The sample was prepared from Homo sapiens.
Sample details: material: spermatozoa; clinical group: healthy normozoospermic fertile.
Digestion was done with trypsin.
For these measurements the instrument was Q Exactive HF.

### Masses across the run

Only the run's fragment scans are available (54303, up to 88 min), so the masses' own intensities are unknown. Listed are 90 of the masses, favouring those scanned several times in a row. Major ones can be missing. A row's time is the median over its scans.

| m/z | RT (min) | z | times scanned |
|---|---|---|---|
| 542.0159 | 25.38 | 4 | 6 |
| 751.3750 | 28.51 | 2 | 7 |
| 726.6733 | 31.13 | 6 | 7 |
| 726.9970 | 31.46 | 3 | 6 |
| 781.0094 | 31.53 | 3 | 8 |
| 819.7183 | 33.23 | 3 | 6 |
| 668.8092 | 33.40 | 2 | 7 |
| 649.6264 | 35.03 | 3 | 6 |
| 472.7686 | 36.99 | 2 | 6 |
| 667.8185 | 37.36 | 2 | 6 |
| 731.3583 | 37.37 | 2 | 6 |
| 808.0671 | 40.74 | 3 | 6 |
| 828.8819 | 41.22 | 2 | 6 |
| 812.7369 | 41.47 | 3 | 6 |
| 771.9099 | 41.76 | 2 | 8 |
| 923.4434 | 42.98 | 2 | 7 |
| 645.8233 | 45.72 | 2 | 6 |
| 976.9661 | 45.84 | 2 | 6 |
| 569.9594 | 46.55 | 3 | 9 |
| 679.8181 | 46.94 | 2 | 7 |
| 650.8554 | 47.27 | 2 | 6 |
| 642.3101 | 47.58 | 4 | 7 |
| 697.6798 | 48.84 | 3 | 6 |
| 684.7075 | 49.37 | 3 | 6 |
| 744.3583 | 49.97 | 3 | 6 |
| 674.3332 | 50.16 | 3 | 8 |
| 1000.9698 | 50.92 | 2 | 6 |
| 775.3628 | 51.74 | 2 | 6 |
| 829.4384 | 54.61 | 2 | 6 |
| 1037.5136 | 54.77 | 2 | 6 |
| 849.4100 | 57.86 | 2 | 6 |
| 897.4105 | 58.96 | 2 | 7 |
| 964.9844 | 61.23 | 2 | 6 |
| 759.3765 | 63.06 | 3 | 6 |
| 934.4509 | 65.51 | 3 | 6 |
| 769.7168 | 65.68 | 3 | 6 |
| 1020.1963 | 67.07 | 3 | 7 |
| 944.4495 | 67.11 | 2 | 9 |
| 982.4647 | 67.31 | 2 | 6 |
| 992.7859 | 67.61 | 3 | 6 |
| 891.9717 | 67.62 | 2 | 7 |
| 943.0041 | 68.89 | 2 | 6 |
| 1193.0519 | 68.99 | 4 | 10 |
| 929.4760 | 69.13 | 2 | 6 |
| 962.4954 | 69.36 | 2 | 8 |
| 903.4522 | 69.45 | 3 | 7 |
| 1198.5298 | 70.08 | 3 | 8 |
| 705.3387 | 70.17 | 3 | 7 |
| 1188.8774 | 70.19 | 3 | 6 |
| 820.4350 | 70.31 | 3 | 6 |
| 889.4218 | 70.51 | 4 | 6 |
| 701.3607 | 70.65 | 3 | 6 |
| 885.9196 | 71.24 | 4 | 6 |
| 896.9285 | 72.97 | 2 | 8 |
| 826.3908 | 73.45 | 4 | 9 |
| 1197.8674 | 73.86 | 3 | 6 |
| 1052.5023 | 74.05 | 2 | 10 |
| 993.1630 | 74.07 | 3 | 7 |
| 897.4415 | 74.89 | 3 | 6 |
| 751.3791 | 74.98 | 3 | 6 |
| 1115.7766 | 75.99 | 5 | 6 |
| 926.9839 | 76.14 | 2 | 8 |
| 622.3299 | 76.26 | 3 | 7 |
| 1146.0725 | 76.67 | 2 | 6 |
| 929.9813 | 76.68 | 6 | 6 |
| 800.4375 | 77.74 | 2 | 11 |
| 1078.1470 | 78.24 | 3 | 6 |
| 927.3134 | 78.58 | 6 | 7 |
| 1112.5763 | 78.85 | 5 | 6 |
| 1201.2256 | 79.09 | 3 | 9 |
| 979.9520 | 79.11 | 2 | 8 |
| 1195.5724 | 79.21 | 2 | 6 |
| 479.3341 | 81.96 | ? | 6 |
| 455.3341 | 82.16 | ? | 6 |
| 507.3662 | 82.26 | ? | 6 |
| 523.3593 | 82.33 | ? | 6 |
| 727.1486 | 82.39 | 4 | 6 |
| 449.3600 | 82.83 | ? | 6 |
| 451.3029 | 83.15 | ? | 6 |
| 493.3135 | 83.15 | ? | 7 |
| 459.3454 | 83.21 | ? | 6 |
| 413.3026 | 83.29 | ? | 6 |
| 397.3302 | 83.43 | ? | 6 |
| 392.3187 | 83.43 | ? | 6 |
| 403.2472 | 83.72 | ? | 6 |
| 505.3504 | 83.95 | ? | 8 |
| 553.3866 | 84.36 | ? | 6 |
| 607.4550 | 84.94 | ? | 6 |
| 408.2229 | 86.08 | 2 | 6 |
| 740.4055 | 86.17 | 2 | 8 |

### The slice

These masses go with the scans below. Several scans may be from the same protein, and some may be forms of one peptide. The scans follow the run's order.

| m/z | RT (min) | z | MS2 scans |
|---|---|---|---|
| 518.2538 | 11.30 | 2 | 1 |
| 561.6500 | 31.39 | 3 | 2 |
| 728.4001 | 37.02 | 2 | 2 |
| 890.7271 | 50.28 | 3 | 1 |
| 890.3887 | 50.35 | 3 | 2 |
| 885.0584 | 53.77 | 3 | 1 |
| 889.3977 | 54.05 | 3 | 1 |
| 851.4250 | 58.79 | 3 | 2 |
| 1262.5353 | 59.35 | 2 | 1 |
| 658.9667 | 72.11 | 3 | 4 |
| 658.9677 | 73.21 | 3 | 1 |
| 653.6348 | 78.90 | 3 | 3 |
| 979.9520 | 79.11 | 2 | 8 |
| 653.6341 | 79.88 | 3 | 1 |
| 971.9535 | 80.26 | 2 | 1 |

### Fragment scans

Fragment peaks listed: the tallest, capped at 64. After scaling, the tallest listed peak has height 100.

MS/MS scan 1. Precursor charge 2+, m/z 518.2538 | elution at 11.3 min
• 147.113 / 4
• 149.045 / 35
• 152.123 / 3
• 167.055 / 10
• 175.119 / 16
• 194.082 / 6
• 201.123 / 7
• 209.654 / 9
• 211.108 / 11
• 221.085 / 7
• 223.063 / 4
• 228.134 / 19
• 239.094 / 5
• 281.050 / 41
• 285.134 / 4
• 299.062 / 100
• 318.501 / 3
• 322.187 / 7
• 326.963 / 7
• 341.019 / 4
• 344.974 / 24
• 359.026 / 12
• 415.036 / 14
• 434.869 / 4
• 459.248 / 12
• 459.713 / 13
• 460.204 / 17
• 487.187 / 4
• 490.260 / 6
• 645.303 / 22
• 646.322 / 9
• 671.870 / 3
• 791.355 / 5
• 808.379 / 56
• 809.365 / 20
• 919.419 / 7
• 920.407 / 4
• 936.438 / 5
Ions assigned:
175.119	y_1
322.187	y_2
459.248	y_3
645.303	y_5
808.379	y_6
936.438	y_7
228.134	b_2
791.355	y_6-NH3
919.419	y_7-NH3
459.713	y_7-H2O 2+
460.204	y_7-NH3 2+
211.108	b_2-NH3
First choice: VQYGEHFR (high)
Source protein: Protein FAM209A (FAM209A, Q5JX71)

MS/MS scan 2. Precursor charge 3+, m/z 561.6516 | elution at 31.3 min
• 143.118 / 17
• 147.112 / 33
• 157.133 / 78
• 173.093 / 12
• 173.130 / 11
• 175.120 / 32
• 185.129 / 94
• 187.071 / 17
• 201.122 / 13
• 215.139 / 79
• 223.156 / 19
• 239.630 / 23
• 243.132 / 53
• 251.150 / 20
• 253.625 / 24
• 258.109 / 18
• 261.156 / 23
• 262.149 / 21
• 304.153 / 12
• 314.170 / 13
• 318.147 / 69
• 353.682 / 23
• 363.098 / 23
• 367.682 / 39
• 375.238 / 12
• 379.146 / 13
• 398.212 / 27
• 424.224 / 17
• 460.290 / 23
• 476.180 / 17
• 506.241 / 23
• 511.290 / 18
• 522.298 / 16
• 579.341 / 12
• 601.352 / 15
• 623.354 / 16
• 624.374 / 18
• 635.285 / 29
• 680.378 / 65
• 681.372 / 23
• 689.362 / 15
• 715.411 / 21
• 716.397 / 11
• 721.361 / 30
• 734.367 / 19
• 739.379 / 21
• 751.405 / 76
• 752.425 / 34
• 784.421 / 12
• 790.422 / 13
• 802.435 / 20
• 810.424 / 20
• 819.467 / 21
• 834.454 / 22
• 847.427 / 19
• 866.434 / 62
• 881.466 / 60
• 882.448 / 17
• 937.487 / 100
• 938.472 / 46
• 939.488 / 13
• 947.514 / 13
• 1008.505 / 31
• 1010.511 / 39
Ions assigned: nothing assigned
First choice: no peptide assigned
A peptide near this m/z would explain some peaks: LAADAGTFLSR [z=2] - y_1 175.120, b_2 185.129, y_2 262.149, y_3 375.238, y_5 623.354, y_7 751.405, y_8 866.434, y_10 1008.505

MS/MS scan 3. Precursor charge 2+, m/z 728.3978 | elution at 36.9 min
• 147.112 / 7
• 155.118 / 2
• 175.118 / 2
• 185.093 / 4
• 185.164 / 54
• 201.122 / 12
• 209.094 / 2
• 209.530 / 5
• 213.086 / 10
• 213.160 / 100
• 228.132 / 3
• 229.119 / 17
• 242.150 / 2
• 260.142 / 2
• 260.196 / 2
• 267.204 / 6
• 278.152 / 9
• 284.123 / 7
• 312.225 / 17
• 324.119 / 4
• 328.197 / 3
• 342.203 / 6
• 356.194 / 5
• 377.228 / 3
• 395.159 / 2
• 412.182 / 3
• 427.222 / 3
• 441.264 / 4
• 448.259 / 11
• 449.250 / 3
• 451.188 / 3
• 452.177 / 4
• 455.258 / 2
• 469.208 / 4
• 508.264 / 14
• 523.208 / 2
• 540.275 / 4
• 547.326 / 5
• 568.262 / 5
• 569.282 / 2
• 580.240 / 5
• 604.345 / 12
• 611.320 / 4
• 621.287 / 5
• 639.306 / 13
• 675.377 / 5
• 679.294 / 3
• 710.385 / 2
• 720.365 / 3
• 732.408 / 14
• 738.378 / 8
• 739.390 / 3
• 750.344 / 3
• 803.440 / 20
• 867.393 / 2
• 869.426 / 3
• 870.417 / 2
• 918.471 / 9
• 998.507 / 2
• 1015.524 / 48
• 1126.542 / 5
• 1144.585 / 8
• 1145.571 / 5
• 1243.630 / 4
Ions assigned:
147.112	y_1
278.152	y_2
377.228	y_3
448.259	y_4
547.326	y_5
604.345	y_6
675.377	y_7
732.408	y_8
803.440	y_9
918.471	y_10
1015.524	y_11
508.264	y_11 2+
1144.585	y_12
1243.630	y_13
213.160	b_2
312.225	b_3
441.264	b_4
260.142	y_2-H2O
998.507	y_11-NH3
1126.542	y_12-H2O
185.164	a_2
185.093	int. PD-CO
201.122	int. VE-CO
213.086	int. PD
228.132	int. AGV
229.119	int. VE
284.123	int. PDA
342.203	int. LVE
412.182	int. PDAGA
First choice: VLVEPDAGAGVAVMK (high)
Source protein: Enoyl-CoA delta isomerase 1, mitochondrial (ECI1, P42126)

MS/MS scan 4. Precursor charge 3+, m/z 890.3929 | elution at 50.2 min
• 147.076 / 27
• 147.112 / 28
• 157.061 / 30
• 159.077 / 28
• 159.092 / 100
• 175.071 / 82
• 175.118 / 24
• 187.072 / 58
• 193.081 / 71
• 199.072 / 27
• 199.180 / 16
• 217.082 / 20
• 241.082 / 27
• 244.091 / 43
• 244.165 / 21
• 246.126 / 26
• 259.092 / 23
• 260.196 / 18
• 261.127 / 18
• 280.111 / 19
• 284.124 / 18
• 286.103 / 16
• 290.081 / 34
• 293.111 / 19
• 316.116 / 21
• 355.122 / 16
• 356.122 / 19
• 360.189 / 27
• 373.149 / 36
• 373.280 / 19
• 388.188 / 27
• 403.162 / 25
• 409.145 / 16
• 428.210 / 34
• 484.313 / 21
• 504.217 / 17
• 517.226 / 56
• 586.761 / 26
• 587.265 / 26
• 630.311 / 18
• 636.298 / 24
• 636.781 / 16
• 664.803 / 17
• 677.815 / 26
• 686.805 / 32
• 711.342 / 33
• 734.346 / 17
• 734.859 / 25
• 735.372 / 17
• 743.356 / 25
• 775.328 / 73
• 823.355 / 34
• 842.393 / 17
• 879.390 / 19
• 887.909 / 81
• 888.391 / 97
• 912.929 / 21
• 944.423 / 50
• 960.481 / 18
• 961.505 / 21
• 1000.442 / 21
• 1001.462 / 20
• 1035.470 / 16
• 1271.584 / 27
Ions assigned:
193.081	y_2
280.111	y_3
775.328	b_7
586.761	b_10 2+
1271.584	b_11
636.298	b_11 2+
686.805	b_12 2+
743.356	b_13 2+
823.355	b_14 2+
887.909	b_15 2+
944.423	b_16 2+
175.071	y_2-H2O
677.815	b_12-H2O 2+
734.346	b_13-H2O 2+
879.390	b_15-NH3 2+
284.124	int. PAD
316.116	int. GEE
373.149	int. WGE
403.162	int. IC(cam)E
159.092	Imm-W
587.265	b_10 2+ isotope
First choice: KSEM(ox)PADPYHVTIC(cam)EIWGEESSS at M+1 (fairly high)
Source protein: Protein FAM209A (FAM209A, Q5JX71)

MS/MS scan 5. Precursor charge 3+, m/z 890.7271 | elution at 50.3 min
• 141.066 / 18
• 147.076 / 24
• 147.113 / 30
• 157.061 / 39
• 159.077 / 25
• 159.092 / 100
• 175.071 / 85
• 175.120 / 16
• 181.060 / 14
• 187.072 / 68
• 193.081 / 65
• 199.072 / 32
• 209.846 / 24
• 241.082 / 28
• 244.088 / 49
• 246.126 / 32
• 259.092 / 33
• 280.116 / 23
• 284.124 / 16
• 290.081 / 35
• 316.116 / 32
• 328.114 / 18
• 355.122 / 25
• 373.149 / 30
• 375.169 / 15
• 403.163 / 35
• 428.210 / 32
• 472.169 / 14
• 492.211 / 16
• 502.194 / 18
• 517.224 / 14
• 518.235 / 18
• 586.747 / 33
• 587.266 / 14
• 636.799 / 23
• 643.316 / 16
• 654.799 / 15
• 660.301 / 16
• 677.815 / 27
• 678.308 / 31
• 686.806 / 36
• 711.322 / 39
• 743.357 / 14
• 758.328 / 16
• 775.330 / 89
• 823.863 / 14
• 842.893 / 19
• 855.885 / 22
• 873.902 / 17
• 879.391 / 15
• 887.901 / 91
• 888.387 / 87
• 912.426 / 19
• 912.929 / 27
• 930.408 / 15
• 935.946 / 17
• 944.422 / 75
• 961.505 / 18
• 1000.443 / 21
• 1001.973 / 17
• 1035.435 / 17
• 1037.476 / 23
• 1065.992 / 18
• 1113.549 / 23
Ions assigned:
193.081	y_2
280.116	y_3
492.211	b_4
660.301	b_6
775.330	b_7
1035.435	b_9
518.235	b_9 2+
586.747	b_10 2+
686.806	b_12 2+
743.357	b_13 2+
887.901	b_15 2+
944.422	b_16 2+
1037.476	b_17 2+
1065.992	b_18 2+
175.071	y_2-H2O
677.815	b_12-H2O 2+
678.308	b_12-NH3 2+
879.391	b_15-NH3 2+
159.077	int. AD-CO
187.072	int. AD
241.082	int. EE-H2O
259.092	int. EE
284.124	int. PAD
290.081	int. C(cam)E
316.116	int. GEE
373.149	int. WGE
375.169	int. TIC(cam)
403.163	int. IC(cam)E
502.194	int. WGEE
159.092	Imm-W
First choice: KSEM(ox)PADPYHVTIC(cam)EIWGEESSS at M+2 (high)
Source protein: Protein FAM209A (FAM209A, Q5JX71)

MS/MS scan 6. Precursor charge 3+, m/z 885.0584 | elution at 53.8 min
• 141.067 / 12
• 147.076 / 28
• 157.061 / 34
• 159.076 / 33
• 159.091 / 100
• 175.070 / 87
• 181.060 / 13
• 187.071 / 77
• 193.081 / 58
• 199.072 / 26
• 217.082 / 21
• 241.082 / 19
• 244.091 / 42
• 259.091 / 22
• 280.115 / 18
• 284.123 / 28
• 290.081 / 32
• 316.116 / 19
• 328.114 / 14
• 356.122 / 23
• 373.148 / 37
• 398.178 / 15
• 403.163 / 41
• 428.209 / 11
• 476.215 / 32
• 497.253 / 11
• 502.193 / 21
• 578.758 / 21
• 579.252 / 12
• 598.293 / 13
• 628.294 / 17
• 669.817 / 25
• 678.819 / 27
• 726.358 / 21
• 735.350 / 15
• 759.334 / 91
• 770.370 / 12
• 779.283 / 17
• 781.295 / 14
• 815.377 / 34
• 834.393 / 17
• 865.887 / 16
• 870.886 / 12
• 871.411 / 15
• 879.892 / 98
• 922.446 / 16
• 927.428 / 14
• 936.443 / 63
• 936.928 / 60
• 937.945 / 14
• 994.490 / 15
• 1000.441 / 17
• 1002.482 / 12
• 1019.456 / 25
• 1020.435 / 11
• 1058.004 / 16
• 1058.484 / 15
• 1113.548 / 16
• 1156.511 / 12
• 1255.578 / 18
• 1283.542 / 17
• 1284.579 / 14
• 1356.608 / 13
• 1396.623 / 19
Ions assigned:
193.081	y_2
280.115	y_3
781.295	y_7
476.215	b_4
759.334	b_7
1019.456	b_9
1156.511	b_10
578.758	b_10 2+
1255.578	b_11
628.294	b_11 2+
1356.608	b_12
678.819	b_12 2+
735.350	b_13 2+
815.377	b_14 2+
879.892	b_15 2+
936.443	b_16 2+
1058.004	b_18 2+
175.070	y_2-H2O
669.817	b_12-H2O 2+
726.358	b_13-H2O 2+
870.886	b_15-H2O 2+
927.428	b_16-H2O 2+
159.076	int. AD-CO
187.071	int. AD
199.072	int. SE-H2O
217.082	int. SE
241.082	int. EE-H2O
259.091	int. EE
284.123	int. PAD
290.081	int. C(cam)E
316.116	int. GEE
373.148	int. WGE
403.163	int. IC(cam)E
497.253	int. PYHV
502.193	int. WGEE
159.091	Imm-W
First choice: KSEMPADPYHVTIC(cam)EIWGEESSS at M+1 (high)
Source protein: Protein FAM209A (FAM209A, Q5JX71)

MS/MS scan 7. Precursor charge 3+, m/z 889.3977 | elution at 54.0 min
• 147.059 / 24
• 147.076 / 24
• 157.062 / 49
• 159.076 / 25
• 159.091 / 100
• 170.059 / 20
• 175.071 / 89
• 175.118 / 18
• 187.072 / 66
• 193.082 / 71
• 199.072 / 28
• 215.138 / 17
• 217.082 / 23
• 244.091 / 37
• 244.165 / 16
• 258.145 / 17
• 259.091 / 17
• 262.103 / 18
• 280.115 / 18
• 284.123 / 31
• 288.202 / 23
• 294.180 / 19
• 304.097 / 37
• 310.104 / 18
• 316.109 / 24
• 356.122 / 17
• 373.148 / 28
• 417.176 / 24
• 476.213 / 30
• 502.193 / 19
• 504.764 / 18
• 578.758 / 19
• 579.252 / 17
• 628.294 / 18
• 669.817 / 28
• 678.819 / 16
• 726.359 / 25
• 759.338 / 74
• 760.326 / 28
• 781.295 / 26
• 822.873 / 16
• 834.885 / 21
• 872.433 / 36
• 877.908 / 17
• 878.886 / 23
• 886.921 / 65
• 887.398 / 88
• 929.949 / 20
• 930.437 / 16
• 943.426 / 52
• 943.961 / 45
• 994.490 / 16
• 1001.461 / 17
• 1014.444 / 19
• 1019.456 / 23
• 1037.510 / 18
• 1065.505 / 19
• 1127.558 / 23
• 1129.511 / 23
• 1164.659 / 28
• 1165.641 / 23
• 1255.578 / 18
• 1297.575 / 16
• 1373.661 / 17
Ions assigned:
193.082	y_2
280.115	y_3
781.295	y_7
476.213	b_4
759.338	b_7
1019.456	b_9
578.758	b_10 2+
1255.578	b_11
628.294	b_11 2+
678.819	b_12 2+
1129.511	b_19 2+
175.071	y_2-H2O
262.103	y_3-H2O
669.817	b_12-H2O 2+
726.359	b_13-H2O 2+
877.908	b_15-H2O 2+
284.123	int. PAD
373.148	int. WGE
502.193	int. WGEE
159.091	Imm-W
First choice: KSEMPADPYHVTIC(pam)EIWGEESSS (very low)
Source protein: Protein FAM209A (FAM209A, Q5JX71), if the peptide is right

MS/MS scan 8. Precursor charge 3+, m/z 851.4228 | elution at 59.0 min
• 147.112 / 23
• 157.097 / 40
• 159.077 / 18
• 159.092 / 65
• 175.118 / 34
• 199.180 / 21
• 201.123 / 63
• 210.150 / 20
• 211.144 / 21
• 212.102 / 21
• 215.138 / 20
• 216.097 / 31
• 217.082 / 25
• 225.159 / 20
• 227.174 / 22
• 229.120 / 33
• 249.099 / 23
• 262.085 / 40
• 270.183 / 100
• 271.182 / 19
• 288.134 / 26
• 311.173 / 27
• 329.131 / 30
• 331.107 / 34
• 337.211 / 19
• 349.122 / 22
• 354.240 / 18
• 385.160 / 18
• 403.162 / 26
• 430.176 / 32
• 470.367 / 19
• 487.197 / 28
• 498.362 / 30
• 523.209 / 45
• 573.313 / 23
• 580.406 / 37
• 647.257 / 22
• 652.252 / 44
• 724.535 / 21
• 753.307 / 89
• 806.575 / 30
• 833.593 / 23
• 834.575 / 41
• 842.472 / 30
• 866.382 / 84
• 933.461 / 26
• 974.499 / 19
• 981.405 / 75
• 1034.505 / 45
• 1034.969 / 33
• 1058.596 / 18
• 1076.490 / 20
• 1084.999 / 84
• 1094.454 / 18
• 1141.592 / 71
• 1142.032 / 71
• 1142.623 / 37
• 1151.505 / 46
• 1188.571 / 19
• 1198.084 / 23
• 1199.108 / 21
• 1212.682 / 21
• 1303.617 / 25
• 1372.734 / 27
Ions assigned:
175.118	y_1
523.209	y_4
652.252	y_5
753.307	y_6
866.382	y_7
981.405	y_8
1151.505	y_10
933.461	y_17 2+
1084.999	y_20 2+
1198.084	y_22 2+
157.097	b_2
270.183	b_3
842.472	b_8
1076.490	y_9-H2O
216.097	int. SAG
First choice: GVILTSDRPGVFSAGLDLTEMC(cam)GR at M+1 (low)
Source protein: Enoyl-CoA delta isomerase 1, mitochondrial (ECI1, P42126), if the peptide is right

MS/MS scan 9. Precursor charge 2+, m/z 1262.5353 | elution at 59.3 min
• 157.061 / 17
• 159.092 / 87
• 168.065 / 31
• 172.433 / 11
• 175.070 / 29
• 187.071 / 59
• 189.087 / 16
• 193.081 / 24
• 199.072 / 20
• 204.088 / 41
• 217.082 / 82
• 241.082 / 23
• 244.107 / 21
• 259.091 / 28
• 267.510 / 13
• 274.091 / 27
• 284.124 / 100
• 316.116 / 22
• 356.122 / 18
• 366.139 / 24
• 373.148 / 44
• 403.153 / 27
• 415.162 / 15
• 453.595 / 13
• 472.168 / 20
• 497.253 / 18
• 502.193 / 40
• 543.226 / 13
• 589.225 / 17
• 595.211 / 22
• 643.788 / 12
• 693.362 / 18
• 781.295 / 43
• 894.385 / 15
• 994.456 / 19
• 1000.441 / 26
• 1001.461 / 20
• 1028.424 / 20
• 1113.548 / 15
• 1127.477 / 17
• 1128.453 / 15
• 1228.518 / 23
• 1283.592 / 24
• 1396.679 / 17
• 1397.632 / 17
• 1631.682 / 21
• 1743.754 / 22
Ions assigned:
193.081	y_2
595.211	y_6
781.295	y_7
894.385	y_8
217.082	b_2
1028.424	b_9
1127.477	b_10
1228.518	b_11
1743.754	b_15
175.070	y_2-H2O
199.072	b_2-H2O
189.087	a_2
284.124	int. PAD
373.148	int. WGE
415.162	int. MPAD
502.193	int. WGEE
159.092	Imm-W
First choice: SEMPADPYHVTIC(cam)EIWGEESSS (fairly high)
Source protein: Protein FAM209A (FAM209A, Q5JX71)

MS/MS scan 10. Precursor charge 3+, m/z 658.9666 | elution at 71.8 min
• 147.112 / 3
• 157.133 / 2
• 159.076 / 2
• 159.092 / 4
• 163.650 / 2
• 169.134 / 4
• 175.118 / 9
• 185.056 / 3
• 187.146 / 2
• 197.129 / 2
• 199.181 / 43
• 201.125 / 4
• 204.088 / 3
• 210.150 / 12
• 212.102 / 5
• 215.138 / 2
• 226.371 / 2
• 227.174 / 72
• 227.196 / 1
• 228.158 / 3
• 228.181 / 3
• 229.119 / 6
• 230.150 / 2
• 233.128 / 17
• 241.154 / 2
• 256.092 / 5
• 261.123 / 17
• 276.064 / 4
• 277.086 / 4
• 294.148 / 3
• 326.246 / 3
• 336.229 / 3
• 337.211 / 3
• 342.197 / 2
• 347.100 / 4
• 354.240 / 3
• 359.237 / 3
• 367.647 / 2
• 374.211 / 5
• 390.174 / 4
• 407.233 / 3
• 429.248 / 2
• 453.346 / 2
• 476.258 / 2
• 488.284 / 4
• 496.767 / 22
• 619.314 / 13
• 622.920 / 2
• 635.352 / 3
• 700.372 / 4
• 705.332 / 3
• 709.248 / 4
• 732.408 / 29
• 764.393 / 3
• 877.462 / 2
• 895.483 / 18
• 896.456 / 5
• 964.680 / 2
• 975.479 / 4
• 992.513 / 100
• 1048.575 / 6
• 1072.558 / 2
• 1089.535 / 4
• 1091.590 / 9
Ions assigned:
147.112	y_1
294.148	y_2
407.233	y_3
635.352	y_5
764.393	y_6
877.462	y_7
276.064	b_2
347.100	b_3
709.248	b_6
230.150	y_2-CH4SO
First choice: DC(cam)AFNTLM(ox)ELEVELM(ox)K (fairly high)
Source protein: Protein FAM209A (FAM209A, Q5JX71)
Probable co-eluting peptide: LLVPYLMEAIR [z=2] - y_1 175.118, b_2 227.174, y_3 359.237, y_4 488.284, y_6 732.408, y_9 1091.590

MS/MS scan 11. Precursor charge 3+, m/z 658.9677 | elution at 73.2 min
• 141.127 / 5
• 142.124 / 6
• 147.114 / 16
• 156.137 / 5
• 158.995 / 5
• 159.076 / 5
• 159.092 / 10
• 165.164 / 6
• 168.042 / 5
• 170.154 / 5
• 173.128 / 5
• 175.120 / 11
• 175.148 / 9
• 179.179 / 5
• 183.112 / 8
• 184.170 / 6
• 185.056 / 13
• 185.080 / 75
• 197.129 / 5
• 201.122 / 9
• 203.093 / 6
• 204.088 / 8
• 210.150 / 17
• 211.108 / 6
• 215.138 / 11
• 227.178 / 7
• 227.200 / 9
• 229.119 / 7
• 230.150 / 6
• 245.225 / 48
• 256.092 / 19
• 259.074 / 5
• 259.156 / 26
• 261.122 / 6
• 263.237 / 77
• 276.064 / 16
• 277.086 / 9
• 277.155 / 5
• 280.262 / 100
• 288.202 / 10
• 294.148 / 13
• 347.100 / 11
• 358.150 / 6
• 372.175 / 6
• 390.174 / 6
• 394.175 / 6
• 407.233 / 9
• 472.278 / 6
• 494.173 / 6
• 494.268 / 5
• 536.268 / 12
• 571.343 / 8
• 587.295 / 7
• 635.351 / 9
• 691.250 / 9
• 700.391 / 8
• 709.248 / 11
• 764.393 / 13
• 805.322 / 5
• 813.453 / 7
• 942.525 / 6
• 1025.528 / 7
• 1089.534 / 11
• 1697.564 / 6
Same precursor as scan 10. Shared peaks include that scan's b_2, b_3, b_6, y_1, y_2, y_3, y_5 and y_6.
Ions assigned:
147.114	y_1
294.148	y_2
407.233	y_3
536.268	y_4
635.351	y_5
764.393	y_6
276.064	b_2
347.100	b_3
494.173	b_4
709.248	b_6
230.150	y_2-CH4SO
472.278	y_4-CH4SO
571.343	y_5-CH4SO
700.391	y_6-CH4SO
691.250	b_6-H2O
805.322	b_7-NH3
First choice: DC(cam)AFNTLM(ox)ELEVELM(ox)K (high)
Source protein: Protein FAM209A (FAM209A, Q5JX71)

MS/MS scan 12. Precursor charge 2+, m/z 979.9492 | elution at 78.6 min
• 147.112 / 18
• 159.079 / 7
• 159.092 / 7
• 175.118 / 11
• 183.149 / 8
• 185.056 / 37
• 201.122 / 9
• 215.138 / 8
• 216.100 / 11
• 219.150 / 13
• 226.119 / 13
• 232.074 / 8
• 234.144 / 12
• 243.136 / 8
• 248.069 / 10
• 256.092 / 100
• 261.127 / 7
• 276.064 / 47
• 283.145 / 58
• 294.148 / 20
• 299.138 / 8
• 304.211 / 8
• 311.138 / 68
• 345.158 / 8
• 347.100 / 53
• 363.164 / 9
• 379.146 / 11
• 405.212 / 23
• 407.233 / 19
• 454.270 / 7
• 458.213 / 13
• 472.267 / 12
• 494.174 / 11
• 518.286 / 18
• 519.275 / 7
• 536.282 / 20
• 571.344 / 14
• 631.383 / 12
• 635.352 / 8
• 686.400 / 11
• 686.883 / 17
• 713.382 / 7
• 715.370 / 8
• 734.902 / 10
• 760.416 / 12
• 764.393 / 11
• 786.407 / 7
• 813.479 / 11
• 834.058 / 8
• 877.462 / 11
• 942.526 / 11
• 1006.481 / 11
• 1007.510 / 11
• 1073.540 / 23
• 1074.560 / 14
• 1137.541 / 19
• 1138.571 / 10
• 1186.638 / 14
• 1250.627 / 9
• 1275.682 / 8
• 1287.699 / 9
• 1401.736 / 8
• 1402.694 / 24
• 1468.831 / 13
Compared with scan 10, this peptide measures about 15.99 Da lighter. The peaks in common include scan 10's b_2, b_3, y_1, y_2, y_3, y_5, y_6 and y_7.
Ions assigned:
147.112	y_1
294.148	y_2
407.233	y_3
536.282	y_4
635.352	y_5
764.393	y_6
877.462	y_7
1137.541	y_9
1250.627	y_10
276.064	b_2
347.100	b_3
494.174	b_4
571.344	y_5-CH4SO
1186.638	y_10-CH4SO
1401.736	y_12-CH4SO
248.069	a_2
345.158	int. FNT-H2O
363.164	int. FNT
First choice: DC(cam)AFNTLMELEVELM(ox)K (high)
Source protein: Protein FAM209A (FAM209A, Q5JX71)

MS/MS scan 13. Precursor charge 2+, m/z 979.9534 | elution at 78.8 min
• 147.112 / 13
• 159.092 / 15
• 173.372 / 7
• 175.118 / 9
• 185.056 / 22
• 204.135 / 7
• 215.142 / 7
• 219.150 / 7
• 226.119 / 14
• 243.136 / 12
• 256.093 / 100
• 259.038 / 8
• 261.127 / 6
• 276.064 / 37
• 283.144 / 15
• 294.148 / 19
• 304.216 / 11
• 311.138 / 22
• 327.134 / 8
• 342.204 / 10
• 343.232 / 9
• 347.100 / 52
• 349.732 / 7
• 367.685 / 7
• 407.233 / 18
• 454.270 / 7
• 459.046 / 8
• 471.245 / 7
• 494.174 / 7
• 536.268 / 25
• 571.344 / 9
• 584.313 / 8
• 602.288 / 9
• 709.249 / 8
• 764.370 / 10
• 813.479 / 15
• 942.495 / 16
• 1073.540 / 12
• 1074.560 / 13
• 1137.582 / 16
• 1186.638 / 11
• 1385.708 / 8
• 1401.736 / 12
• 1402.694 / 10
Same precursor as scan 12 and at about the same time. The peaks in common include that scan's b_2, b_3, b_4, y_1, y_2, y_3 and y_4.
Ions assigned:
147.112	y_1
294.148	y_2
407.233	y_3
536.268	y_4
276.064	b_2
347.100	b_3
494.174	b_4
709.249	b_6
343.232	y_3-CH4SO
571.344	y_5-CH4SO
1186.638	y_10-CH4SO
342.204	int. LEV
471.245	int. ELEV
First choice: DC(cam)AFNTLMELEVELM(ox)K (high)
Source protein: Protein FAM209A (FAM209A, Q5JX71)

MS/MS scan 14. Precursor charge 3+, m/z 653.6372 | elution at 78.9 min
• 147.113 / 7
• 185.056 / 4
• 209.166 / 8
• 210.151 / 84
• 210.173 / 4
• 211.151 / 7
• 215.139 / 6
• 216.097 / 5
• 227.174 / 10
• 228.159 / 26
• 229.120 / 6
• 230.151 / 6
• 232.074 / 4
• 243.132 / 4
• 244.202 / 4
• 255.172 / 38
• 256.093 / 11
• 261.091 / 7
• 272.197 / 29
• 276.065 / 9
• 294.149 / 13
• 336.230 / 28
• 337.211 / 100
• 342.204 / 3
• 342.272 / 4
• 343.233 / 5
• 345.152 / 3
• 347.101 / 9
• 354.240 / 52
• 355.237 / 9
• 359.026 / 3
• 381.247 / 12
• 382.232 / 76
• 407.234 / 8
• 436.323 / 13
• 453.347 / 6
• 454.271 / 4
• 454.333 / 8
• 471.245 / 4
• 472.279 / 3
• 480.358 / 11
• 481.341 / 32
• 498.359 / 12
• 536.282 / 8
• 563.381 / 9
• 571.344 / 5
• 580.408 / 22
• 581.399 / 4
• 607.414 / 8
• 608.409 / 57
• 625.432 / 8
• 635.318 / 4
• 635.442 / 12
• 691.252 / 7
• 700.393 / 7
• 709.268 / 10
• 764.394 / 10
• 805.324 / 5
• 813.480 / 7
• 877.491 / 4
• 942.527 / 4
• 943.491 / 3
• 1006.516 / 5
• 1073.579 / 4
Same neutral mass as scan 13, at another charge and at about the same time. The peaks in common include that scan's b_2, b_3, y_1, y_2 and y_3.
Ions assigned:
147.113	y_1
294.149	y_2
407.234	y_3
536.282	y_4
764.394	y_6
1006.516	y_8
276.065	b_2
347.101	b_3
709.268	b_6
230.151	y_2-CH4SO
343.233	y_3-CH4SO
472.279	y_4-CH4SO
571.344	y_5-CH4SO
700.393	y_6-CH4SO
813.480	y_7-CH4SO
691.252	b_6-H2O
805.324	b_7-NH3
First choice: DC(cam)AFNTLMELEVELM(ox)K (fairly high)
Source protein: Protein FAM209A (FAM209A, Q5JX71)

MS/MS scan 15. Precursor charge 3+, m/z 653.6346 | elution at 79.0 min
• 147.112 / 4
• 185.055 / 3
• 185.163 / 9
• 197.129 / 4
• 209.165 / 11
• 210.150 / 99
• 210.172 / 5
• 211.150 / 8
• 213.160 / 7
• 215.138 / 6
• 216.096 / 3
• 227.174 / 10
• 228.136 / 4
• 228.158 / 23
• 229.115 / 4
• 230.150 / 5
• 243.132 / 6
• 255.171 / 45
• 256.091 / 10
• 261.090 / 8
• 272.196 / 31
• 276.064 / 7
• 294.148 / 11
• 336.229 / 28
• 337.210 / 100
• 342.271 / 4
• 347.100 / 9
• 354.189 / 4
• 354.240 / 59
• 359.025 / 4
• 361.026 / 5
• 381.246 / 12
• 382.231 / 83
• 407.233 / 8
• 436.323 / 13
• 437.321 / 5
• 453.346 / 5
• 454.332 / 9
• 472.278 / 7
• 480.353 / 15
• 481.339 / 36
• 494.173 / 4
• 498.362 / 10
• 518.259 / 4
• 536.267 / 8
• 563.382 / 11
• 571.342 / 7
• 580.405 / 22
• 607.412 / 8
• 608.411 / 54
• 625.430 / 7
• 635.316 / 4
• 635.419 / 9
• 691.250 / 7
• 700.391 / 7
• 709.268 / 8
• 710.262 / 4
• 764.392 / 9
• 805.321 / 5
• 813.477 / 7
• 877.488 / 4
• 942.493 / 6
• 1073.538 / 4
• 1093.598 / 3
Same neutral mass as scan 12, at another charge and at about the same time. Shared peaks include that scan's b_2, b_3, b_4, y_1, y_2, y_3 and y_6.
Ions assigned:
147.112	y_1
294.148	y_2
407.233	y_3
536.267	y_4
764.392	y_6
276.064	b_2
347.100	b_3
494.173	b_4
709.268	b_6
230.150	y_2-CH4SO
472.278	y_4-CH4SO
518.259	y_4-H2O
571.342	y_5-CH4SO
700.391	y_6-CH4SO
691.250	b_6-H2O
805.321	b_7-NH3
First choice: DC(cam)AFNTLMELEVELM(ox)K (fairly high)
Source protein: Protein FAM209A (FAM209A, Q5JX71)

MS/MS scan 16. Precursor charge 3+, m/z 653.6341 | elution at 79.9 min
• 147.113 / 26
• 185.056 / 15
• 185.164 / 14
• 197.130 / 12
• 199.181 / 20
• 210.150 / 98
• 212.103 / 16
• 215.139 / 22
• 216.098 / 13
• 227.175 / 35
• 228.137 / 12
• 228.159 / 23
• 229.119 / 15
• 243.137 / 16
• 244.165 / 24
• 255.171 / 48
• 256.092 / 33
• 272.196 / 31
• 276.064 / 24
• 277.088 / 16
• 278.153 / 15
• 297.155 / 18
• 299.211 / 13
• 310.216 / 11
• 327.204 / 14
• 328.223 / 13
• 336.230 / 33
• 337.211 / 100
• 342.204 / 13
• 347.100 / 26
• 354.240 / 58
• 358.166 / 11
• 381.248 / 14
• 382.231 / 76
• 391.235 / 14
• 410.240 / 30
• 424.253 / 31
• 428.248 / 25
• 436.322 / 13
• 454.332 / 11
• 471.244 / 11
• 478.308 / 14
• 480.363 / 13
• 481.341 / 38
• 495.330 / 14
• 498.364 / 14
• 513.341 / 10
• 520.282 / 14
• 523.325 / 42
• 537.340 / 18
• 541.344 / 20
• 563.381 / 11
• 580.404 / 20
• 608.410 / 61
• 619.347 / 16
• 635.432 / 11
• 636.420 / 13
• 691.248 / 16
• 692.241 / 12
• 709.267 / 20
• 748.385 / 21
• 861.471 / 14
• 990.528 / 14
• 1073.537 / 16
Same precursor as scan 15. A modification may sit on another residue here, which would move the fragments between the two sites. The peaks in common include scan 15's b_2, b_3, b_6 and y_1.
Ions assigned:
147.113	y_1
278.153	y_2
391.235	y_3
520.282	y_4
619.347	y_5
748.385	y_6
861.471	y_7
990.528	y_8
276.064	b_2
347.100	b_3
709.267	b_6
691.248	b_6-H2O
692.241	b_6-NH3
First choice: DC(cam)AFNTLM(ox)ELEVELMK (high)
Source protein: Protein FAM209A (FAM209A, Q5JX71)

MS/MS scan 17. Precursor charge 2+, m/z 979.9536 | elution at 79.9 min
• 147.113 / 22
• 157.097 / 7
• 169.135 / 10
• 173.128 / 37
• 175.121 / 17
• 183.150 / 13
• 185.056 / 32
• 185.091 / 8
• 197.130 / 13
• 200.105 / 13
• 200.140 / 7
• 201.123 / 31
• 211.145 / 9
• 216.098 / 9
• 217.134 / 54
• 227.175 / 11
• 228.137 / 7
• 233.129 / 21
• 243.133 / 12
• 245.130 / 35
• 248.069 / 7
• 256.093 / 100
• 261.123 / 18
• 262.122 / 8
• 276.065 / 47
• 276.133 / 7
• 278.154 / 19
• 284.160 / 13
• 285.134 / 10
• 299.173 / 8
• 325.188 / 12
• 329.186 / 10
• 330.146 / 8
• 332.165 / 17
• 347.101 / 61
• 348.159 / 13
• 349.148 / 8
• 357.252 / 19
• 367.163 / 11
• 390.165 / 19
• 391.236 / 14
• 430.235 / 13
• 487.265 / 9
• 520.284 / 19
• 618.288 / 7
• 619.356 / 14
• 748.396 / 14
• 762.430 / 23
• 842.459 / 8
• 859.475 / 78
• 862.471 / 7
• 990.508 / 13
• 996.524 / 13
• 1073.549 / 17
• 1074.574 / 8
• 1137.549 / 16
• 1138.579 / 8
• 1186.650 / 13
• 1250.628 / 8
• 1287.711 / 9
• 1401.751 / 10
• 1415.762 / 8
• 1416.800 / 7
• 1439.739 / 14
Same precursor as scan 13. A modification may sit on another residue here, which would move the fragments between the two sites. The peaks in common include that scan's b_2, b_3 and y_1.
Ions assigned:
147.113	y_1
278.154	y_2
391.236	y_3
520.284	y_4
619.356	y_5
748.396	y_6
990.508	y_8
1137.549	y_9
1250.628	y_10
276.065	b_2
347.101	b_3
261.123	y_2-NH3
1073.549	y_9-CH4SO
248.069	a_2
First choice: DC(cam)AFNTLM(ox)ELEVELMK (high)
Source protein: Protein FAM209A (FAM209A, Q5JX71)

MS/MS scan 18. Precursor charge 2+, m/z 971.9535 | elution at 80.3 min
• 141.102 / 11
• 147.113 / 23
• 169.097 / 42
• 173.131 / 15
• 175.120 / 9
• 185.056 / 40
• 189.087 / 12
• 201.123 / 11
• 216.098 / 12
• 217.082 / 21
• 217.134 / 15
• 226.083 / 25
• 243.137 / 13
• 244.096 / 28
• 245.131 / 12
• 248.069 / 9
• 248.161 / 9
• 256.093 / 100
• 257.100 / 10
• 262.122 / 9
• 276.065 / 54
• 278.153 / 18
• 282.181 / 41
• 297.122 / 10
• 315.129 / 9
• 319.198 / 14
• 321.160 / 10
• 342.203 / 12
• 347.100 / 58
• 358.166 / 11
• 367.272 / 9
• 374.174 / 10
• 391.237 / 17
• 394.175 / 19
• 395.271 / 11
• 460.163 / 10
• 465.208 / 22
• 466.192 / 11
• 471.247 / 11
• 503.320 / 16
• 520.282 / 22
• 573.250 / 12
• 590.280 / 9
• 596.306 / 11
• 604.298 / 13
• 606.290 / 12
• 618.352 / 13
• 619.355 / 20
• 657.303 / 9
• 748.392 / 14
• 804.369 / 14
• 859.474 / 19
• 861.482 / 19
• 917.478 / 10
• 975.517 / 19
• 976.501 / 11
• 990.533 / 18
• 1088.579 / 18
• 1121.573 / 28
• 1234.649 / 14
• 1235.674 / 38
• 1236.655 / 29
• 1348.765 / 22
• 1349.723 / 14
Against scan 16, this peptide measures about 15.99 Da lighter. Recurring here: scan 16's y_1, y_2, y_3, y_4, y_5, y_6, y_7 and y_8.
Ions assigned:
147.113	y_1
278.153	y_2
391.237	y_3
520.282	y_4
619.355	y_5
748.392	y_6
861.482	y_7
990.533	y_8
1121.573	y_9
1234.649	y_10
276.065	b_2
347.100	b_3
248.069	a_2
342.203	int. LEV
374.174	int. LME
471.247	int. ELEV
First choice: DC(cam)AFNTLMELEVELMK (high)
Source protein: Protein FAM209A (FAM209A, Q5JX71)

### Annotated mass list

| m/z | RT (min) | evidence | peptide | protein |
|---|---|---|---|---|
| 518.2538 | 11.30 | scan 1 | VQYGEHFR | FAM209A |
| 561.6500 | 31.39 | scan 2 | not assigned | - |
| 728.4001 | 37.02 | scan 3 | VLVEPDAGAGVAVMK | ECI1 |
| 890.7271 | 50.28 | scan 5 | KSEM(ox)PADPYHVTIC(cam)EIWGEESSS at M+2 | FAM209A |
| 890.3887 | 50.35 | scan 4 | KSEM(ox)PADPYHVTIC(cam)EIWGEESSS at M+1 | FAM209A |
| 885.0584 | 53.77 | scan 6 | KSEMPADPYHVTIC(cam)EIWGEESSS at M+1 | FAM209A |
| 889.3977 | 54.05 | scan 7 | KSEMPADPYHVTIC(pam)EIWGEESSS (only a guess) | FAM209A, if the peptide is right |
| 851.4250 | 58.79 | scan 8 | GVILTSDRPGVFSAGLDLTEMC(cam)GR at M+1 (only a guess) | ECI1, if the peptide is right |
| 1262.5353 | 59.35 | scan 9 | SEMPADPYHVTIC(cam)EIWGEESSS | FAM209A |
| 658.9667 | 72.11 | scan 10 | DC(cam)AFNTLM(ox)ELEVELM(ox)K | FAM209A |
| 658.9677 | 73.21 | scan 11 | DC(cam)AFNTLM(ox)ELEVELM(ox)K | FAM209A |
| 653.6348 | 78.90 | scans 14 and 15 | DC(cam)AFNTLMELEVELM(ox)K | FAM209A |
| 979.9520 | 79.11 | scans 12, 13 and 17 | DC(cam)AFNTLM(ox)ELEVELMK | FAM209A |
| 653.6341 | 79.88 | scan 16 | DC(cam)AFNTLM(ox)ELEVELMK | FAM209A |
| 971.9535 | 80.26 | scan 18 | DC(cam)AFNTLMELEVELMK | FAM209A |

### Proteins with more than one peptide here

- Scans 1, 4, 5, 6, 9, 10, 11, 12, 13, 14, 15, 16, 17 and 18: 4 peptides of Protein FAM209A (FAM209A, Q5JX71). These scans cover residues 36-43, 110-125 and 149-171 of its 171 residues. Scan 7 may belong here too.